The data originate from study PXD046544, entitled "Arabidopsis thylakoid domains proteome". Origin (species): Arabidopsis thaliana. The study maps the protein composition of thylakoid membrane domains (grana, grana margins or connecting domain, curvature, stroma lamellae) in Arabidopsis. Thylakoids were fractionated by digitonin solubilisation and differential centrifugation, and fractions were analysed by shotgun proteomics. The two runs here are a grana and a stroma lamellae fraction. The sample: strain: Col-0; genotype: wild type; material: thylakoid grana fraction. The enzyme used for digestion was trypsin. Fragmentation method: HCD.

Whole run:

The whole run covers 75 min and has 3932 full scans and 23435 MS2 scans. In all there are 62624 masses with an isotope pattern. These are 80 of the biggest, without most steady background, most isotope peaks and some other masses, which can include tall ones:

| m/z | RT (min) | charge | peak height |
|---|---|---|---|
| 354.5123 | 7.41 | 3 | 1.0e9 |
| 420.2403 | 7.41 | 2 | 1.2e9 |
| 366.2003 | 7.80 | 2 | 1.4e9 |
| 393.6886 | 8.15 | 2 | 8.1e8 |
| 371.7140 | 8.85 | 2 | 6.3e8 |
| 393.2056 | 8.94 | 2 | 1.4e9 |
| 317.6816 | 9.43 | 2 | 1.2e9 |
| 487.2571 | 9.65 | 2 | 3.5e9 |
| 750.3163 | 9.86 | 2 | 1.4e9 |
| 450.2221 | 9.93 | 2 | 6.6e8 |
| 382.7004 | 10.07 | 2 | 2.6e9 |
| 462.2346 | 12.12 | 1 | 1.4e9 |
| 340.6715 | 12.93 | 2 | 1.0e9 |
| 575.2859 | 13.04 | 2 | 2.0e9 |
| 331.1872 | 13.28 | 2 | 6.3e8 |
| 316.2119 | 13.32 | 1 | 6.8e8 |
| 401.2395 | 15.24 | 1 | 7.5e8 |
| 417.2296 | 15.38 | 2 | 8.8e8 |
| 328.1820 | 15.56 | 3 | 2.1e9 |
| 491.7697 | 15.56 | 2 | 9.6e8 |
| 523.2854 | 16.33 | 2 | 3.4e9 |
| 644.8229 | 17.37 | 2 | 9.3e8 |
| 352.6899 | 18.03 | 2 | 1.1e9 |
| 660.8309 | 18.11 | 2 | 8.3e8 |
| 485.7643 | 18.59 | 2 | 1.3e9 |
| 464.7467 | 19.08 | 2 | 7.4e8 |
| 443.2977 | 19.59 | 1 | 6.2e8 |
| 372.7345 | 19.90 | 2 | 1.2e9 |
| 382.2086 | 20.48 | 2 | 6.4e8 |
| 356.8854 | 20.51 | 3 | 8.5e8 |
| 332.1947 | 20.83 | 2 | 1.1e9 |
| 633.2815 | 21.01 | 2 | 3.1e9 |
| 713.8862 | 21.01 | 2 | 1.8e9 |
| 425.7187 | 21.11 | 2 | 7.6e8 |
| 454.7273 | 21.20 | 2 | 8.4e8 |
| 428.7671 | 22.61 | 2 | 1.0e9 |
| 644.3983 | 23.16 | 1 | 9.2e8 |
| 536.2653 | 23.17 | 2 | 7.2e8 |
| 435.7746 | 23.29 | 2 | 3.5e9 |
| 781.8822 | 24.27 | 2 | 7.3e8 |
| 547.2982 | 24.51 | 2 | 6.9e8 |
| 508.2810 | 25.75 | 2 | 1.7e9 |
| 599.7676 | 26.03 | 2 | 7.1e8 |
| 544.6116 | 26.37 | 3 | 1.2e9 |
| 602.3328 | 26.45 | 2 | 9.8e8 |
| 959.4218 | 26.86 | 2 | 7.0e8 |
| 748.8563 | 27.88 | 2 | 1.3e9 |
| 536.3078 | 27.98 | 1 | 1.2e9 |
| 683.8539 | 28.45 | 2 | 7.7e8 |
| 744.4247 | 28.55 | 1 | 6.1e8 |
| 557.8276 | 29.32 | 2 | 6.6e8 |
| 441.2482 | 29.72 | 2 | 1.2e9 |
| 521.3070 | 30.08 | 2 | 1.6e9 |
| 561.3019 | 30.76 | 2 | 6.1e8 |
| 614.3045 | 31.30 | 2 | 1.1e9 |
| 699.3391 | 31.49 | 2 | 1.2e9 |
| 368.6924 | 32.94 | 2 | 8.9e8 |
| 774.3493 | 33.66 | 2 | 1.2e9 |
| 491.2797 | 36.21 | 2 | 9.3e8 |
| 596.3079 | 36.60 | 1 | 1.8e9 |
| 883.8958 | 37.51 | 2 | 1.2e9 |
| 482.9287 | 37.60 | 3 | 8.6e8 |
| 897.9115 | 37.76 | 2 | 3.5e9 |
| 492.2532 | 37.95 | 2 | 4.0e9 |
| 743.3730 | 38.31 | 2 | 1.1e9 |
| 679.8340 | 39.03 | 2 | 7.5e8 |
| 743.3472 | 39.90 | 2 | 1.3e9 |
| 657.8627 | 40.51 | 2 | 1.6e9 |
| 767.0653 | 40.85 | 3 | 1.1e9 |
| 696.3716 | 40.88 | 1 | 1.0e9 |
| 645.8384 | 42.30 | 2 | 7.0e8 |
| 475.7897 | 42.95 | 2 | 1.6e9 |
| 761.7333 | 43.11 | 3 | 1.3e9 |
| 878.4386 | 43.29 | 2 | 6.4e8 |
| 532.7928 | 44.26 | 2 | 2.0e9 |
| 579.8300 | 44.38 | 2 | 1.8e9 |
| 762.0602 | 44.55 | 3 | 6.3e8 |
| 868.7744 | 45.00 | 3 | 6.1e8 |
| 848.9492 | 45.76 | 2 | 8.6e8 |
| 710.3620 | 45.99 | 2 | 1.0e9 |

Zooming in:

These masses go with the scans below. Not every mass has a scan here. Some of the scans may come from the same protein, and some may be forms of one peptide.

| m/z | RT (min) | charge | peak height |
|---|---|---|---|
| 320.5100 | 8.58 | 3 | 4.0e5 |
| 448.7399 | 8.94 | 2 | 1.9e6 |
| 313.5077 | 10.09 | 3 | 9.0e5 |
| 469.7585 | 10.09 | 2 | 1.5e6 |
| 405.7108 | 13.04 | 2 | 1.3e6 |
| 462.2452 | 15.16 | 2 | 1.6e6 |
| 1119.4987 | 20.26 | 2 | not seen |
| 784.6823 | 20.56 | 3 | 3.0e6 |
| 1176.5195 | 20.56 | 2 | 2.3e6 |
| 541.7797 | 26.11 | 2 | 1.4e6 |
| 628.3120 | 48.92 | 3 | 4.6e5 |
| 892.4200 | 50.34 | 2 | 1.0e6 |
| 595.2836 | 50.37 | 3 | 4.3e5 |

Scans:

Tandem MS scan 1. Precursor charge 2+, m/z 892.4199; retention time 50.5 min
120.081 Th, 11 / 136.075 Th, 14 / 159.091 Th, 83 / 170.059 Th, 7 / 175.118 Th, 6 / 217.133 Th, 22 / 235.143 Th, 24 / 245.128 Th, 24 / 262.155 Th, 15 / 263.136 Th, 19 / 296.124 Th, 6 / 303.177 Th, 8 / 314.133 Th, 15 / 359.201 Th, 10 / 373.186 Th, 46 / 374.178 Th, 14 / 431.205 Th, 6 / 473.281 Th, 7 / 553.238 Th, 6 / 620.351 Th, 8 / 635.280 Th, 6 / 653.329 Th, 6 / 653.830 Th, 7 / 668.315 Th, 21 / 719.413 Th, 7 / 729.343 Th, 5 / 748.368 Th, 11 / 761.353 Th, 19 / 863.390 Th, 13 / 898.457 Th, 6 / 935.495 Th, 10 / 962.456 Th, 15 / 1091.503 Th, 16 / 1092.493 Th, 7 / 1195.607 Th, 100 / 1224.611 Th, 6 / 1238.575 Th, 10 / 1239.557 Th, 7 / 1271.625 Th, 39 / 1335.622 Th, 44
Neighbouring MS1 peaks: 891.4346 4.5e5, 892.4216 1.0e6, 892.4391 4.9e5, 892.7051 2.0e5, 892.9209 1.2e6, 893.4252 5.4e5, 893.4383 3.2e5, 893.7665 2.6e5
Peak annotations: 175.12: y1, 262.16: y2, 359.20: y3, 635.28: y5, 748.37: y6, 863.39: y7, 962.46: y8, 1091.50: y9, 1238.58: y10, 1335.62: y11, 668.32: y11++, 761.35: y12++, 263.14: b2, 898.46: y8-CH4SO, 1271.63: y11-CH4SO, 245.13: b2-H2O, 431.21: b3-H2O, 235.14: a2, 296.12: EPS-H2O internal, 314.13: EPS internal, 120.08: F immonium, 136.08: Y immonium, 159.09: W immonium
Potential peptides:
  YVWPFEVDIM(+15.99)EPSR 0.99

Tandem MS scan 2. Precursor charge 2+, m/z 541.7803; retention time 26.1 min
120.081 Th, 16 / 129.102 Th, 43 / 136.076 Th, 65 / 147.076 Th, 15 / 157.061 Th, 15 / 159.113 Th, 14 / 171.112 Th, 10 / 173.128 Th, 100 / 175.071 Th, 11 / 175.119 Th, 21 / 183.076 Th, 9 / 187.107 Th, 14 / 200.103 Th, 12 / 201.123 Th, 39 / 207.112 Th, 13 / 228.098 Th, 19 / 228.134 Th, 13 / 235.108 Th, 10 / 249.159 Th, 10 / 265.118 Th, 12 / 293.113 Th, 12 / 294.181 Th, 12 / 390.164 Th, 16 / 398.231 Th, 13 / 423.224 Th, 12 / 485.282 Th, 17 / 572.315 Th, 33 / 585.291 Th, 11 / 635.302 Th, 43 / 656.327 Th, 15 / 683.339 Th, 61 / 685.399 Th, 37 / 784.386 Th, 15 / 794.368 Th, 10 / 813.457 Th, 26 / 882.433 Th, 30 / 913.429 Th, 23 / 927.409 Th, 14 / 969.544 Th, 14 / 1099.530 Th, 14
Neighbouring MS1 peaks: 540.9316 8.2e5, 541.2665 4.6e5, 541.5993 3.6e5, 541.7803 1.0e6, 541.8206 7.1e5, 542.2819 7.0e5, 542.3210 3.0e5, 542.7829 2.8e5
Peak annotations: 294.18: y2, 423.22: y3, 683.34: y5, 882.43: y7, 201.12: b2, 129.10: y1-H2O, 794.37: y6-NH3, 173.13: a2, 390.16: PYE internal, 120.08: F immonium, 136.08: Y immonium
Potential peptides:
  SIAQPYEFK 0.75
Another precursor seems to contribute: SSAYLSVEQAC(+57.02)IHR (3+), giving 175.07: b2, 175.12: y1, 585.29: y4, 656.33: y5, 784.39: y6, 913.43: y7, 1099.53: y9

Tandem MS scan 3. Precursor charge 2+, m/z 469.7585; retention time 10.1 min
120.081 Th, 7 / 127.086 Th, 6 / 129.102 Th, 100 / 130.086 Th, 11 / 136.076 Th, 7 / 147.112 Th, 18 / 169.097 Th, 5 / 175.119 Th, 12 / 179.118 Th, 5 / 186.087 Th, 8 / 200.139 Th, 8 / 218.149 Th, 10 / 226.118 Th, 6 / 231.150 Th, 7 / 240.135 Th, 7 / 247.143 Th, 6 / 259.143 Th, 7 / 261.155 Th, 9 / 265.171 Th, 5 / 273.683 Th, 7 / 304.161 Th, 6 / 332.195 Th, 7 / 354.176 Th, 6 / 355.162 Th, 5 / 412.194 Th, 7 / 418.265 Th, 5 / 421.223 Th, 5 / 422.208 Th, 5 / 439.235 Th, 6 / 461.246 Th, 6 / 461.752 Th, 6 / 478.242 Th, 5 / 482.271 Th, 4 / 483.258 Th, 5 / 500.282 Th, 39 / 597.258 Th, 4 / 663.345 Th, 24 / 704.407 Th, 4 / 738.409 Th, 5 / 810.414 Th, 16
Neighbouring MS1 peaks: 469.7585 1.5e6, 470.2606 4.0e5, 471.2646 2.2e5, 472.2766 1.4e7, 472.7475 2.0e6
Peak annotations: 147.11: y1, 261.16: y2, 332.20: y3, 500.28: y5, 663.35: y6, 810.41: y7, 439.24: b3, 304.16: b5++, 129.10: y1-H2O, 130.09: y1-NH3, 483.26: y5-NH3, 259.14: b2-NH3, 421.22: b3-H2O, 422.21: b3-NH3, 461.25: prec-NH3++, 169.10: PA internal, 186.09: AN internal, 240.14: PAA internal, 354.18: PAAN internal, 120.08: F immonium, 136.08: Y immonium, 461.75: prec-NH3++ isotope
Potential peptides:
  KFYPAANK 0.99

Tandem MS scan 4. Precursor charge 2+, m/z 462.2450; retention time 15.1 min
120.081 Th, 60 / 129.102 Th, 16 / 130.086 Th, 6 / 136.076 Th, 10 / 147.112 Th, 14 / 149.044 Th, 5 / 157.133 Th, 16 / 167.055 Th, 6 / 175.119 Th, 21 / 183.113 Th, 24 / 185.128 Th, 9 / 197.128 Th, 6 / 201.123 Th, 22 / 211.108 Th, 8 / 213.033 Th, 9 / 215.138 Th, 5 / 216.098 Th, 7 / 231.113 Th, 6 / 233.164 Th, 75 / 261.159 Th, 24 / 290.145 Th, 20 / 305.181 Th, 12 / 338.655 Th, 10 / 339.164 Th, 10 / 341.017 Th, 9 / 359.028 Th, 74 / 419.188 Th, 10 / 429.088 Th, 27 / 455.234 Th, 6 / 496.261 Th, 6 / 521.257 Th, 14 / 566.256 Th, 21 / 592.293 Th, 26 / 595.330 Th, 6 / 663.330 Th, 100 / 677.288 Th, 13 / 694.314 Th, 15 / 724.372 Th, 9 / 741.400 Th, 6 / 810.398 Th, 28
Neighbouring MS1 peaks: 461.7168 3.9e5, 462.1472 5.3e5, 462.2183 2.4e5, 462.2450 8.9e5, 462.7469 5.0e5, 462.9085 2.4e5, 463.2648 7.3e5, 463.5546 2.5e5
Peak annotations: 147.11: y1, 305.18: y3, 521.26: y5, 592.29: y6, 663.33: y7, 810.40: y8, 261.16: b2, 129.10: y1-H2O, 130.09: y1-NH3, 201.12: y2-NH3, 233.16: a2, 120.08: F immonium
Potential peptides:
  LFAASESAK 0.99

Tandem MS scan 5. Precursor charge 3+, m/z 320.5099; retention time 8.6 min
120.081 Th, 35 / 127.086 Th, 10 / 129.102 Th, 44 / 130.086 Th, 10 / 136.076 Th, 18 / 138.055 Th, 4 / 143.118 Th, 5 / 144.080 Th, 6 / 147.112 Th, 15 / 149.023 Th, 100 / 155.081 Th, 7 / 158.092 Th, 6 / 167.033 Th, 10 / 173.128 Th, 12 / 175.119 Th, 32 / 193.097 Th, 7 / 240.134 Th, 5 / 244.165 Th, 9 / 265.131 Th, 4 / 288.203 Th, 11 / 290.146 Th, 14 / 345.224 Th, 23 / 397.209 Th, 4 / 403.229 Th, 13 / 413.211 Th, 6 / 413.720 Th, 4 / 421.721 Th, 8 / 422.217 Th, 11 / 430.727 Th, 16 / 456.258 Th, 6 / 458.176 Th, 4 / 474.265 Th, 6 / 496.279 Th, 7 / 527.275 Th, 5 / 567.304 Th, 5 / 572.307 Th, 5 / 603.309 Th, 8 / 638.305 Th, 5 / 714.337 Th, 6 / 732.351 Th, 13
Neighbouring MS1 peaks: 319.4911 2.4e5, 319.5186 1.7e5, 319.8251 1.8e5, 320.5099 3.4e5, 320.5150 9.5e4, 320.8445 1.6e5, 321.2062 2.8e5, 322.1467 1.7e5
Peak annotations: 175.12: y1, 288.20: y2, 345.22: y3, 474.27: y4, 603.31: y5, 732.35: y6, 430.73: y7++, 158.09: y1-NH3, 456.26: y4-H2O, 714.34: y6-H2O, 421.72: y7-H2O++, 422.22: y7-NH3++
Potential peptides:
  VKEEEGLR 0.99

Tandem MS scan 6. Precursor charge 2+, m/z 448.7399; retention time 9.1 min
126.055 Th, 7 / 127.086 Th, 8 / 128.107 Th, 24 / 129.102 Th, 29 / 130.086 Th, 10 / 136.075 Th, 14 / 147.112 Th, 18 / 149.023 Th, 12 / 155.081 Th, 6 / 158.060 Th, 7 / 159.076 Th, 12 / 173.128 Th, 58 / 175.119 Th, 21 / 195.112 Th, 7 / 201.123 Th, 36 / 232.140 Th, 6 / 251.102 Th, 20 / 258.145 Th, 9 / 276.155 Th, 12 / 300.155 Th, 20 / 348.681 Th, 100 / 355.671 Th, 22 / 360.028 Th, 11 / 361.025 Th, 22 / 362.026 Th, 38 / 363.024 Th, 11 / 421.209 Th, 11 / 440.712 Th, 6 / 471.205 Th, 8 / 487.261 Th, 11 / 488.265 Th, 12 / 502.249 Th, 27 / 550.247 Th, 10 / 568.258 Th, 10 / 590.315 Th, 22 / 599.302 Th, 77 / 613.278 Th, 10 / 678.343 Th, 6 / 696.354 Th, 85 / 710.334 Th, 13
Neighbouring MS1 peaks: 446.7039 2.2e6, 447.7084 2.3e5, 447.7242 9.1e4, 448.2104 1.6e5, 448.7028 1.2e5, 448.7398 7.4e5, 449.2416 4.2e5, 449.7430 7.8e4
Peak annotations: 147.11: y1, 276.16: y2, 502.25: y4, 599.30: y5, 300.16: y5++, 696.35: y6, 348.68: y6++, 201.12: b2, 129.10: y1-H2O, 130.09: y1-NH3, 258.15: y2-H2O, 678.34: y6-H2O, 173.13: a2, 195.11: PP internal, 421.21: PPPE internal, 550.25: PPPEE internal
Potential peptides:
  VTPPPEEK 0.99

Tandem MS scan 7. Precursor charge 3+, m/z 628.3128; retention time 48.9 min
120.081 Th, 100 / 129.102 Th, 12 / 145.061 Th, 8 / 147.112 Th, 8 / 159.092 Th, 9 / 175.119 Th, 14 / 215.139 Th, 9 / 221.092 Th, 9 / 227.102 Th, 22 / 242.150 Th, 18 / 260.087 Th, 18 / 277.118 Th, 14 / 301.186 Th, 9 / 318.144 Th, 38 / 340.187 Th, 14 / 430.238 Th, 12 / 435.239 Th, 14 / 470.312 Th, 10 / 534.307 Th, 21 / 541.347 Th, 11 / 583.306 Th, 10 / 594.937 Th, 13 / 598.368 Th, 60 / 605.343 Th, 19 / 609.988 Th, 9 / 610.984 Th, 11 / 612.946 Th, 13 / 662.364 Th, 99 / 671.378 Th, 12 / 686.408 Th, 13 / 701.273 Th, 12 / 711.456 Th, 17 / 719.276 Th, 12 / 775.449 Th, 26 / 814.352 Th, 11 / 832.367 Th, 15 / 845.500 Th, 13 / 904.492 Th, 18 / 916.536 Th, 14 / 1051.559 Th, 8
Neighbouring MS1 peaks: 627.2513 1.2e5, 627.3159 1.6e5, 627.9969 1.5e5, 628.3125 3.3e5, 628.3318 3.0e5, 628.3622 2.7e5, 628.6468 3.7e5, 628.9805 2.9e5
Peak annotations: 175.12: y1, 435.24: y3, 534.31: y4, 605.34: y5, 662.36: y6, 775.45: y7, 904.49: y8, 1051.56: y9, 145.06: b2, 260.09: b3, 832.37: b9, 470.31: y4-CH4SO, 541.35: y5-CH4SO, 598.37: y6-CH4SO, 701.27: b8-H2O, 814.35: b9-H2O, 242.15: LGA internal, 277.12: FE internal, 120.08: F immonium
Potential peptides:
  SGDASATELFELGAVM(+15.99)LR 0.99

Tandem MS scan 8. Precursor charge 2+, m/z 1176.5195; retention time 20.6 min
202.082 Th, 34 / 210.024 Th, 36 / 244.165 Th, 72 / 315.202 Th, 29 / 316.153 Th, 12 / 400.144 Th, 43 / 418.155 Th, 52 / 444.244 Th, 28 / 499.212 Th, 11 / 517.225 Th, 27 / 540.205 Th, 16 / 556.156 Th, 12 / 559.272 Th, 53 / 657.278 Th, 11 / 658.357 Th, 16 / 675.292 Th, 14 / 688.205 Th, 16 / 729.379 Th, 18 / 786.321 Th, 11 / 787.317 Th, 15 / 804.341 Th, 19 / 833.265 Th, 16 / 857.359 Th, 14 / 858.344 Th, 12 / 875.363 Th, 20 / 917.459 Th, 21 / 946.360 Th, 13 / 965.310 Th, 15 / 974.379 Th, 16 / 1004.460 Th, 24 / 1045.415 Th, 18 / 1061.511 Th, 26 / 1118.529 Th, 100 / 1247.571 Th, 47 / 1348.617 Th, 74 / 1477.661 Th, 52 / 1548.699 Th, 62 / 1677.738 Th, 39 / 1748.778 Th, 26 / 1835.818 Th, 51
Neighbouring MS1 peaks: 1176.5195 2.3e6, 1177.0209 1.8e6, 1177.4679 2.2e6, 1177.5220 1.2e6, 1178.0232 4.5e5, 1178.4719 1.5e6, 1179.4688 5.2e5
Peak annotations: 244.17: y2, 315.20: y3, 444.24: y4, 559.27: y5, 729.38: y7, 917.46: y9, 1061.51: y11, 1118.53: y12, 1247.57: y13, 1348.62: y14, 1477.66: y15, 1548.70: y16, 1677.74: y17, 1748.78: y18, 1835.82: y19, 202.08: b2, 418.16: b4, 517.23: b5, 675.29: b7, 804.34: b8, 875.36: b9, 400.14: b4-H2O, 499.21: b5-H2O, 657.28: b7-H2O, 786.32: b8-H2O, 857.36: b9-H2O, 858.34: b9-NH3
Potential peptides:
  NSSEVSAEAETEGGSSTAVDEAPK 0.99

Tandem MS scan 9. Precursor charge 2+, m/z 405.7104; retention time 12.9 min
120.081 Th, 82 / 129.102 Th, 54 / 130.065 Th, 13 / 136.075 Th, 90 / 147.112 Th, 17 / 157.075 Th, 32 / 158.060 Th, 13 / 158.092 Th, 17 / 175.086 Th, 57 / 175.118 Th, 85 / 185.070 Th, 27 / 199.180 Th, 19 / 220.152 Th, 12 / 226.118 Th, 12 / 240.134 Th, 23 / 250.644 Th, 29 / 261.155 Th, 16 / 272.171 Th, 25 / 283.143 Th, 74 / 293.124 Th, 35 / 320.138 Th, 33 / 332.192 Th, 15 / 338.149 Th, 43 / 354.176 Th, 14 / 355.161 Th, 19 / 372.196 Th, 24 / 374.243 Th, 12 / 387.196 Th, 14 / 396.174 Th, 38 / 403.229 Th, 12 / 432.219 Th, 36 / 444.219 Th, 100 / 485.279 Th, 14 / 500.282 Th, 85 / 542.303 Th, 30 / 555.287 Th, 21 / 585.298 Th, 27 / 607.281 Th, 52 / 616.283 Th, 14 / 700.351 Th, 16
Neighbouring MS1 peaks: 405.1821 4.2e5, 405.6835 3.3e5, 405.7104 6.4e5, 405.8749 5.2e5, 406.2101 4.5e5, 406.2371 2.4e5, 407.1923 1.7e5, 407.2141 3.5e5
Against scan 3, this peptide measures about 128.10 Da lighter. Shared peaks include scan 3's y1, y2, y3 and y5.
Peak annotations: 147.11: y1, 261.16: y2, 332.19: y3, 403.23: y4, 500.28: y5, 250.64: y5++, 129.10: y1-H2O, 283.14: a2, 240.13: PAA internal, 354.18: PAAN internal, 120.08: F immonium, 136.08: Y immonium
Potential peptides:
  FYPAANK 0.98

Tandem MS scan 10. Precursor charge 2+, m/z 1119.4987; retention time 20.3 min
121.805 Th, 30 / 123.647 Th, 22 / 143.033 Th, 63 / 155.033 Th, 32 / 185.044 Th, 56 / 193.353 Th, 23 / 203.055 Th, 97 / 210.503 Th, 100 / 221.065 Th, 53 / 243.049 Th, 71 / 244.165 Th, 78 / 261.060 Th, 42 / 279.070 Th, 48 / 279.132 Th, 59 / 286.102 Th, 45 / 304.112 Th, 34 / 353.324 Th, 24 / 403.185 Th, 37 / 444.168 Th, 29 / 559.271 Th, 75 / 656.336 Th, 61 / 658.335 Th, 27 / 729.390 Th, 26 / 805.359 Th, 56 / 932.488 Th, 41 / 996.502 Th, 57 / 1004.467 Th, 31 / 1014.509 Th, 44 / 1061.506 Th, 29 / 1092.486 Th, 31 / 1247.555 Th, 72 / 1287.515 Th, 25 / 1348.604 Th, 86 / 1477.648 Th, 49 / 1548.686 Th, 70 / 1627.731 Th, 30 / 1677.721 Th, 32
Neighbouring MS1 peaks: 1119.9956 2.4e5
Relative to scan 8, this peptide measures about 114.04 Da lighter. Recurring here: that scan's y5, y7, y11, y13, y14, y15, y16 and y17. Moved by the same mass: that scan's b4 to 304.11 (b3 here), b5 to 403.19 (b4 here), y12 to 1004.47 (y10 here).
Peak annotations: 244.17: y2, 559.27: y5, 658.34: y6, 729.39: y7, 1004.47: y10, 1061.51: y11, 1247.56: y13, 1348.60: y14, 1477.65: y15, 1548.69: y16, 1677.72: y17, 304.11: b3, 403.19: b4, 286.10: b3-H2O
Potential peptides:
  SSEVSAEAETEGGSSTAVDEAPK 0.99

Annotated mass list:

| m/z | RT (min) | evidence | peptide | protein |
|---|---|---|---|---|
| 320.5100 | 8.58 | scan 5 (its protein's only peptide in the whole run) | VKEEEGLR | Tagatose-6-phosphate ketose/aldose isomerase, putative (Mog1/PsbP/DUF1795-like photosystem II reaction center PsbP family protein) (A0A1P8BEU1) (rests on one peptide) |
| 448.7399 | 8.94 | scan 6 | VTPPPEEK | FKBP18 |
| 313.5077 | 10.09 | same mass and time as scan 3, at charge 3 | KFYPAANK | PYG7 |
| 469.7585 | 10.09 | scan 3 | KFYPAANK | PYG7 |
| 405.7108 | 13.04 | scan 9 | FYPAANK | PYG7 |
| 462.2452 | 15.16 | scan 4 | LFAASESAK | Transmembrane protein, putative (DUF2358) (Q8L604) |
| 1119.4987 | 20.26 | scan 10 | SSEVSAEAETEGGSSTAVDEAPK | ndhU |
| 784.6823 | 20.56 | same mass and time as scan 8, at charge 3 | NSSEVSAEAETEGGSSTAVDEAPK | ndhU |
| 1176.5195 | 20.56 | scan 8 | NSSEVSAEAETEGGSSTAVDEAPK | ndhU |
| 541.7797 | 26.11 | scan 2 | SIAQPYEFK (uncertain) | FKBP18, if the peptide is right |
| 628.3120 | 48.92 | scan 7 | SGDASATELFELGAVM(+15.99)LR | PYG7 |
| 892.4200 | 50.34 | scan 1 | YVWPFEVDIM(+15.99)EPSR | ndhU |
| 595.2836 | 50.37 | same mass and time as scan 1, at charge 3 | YVWPFEVDIM(+15.99)EPSR | ndhU |

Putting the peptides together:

- Scans 1, 8 and 10: 3 peptides of NAD(P)H-quinone oxidoreductase subunit U, chloroplastic (ndhU, Q84VQ4). These scans cover residues 48-71 and 168-181 of its 218 residues.
- Scans 3, 7 and 9: 3 peptides of Tetratricopeptide repeat domain-containing protein PYG7, chloroplastic (PYG7, B9DHG0). These scans cover residues 163-180 and 182-189 of its 301 residues.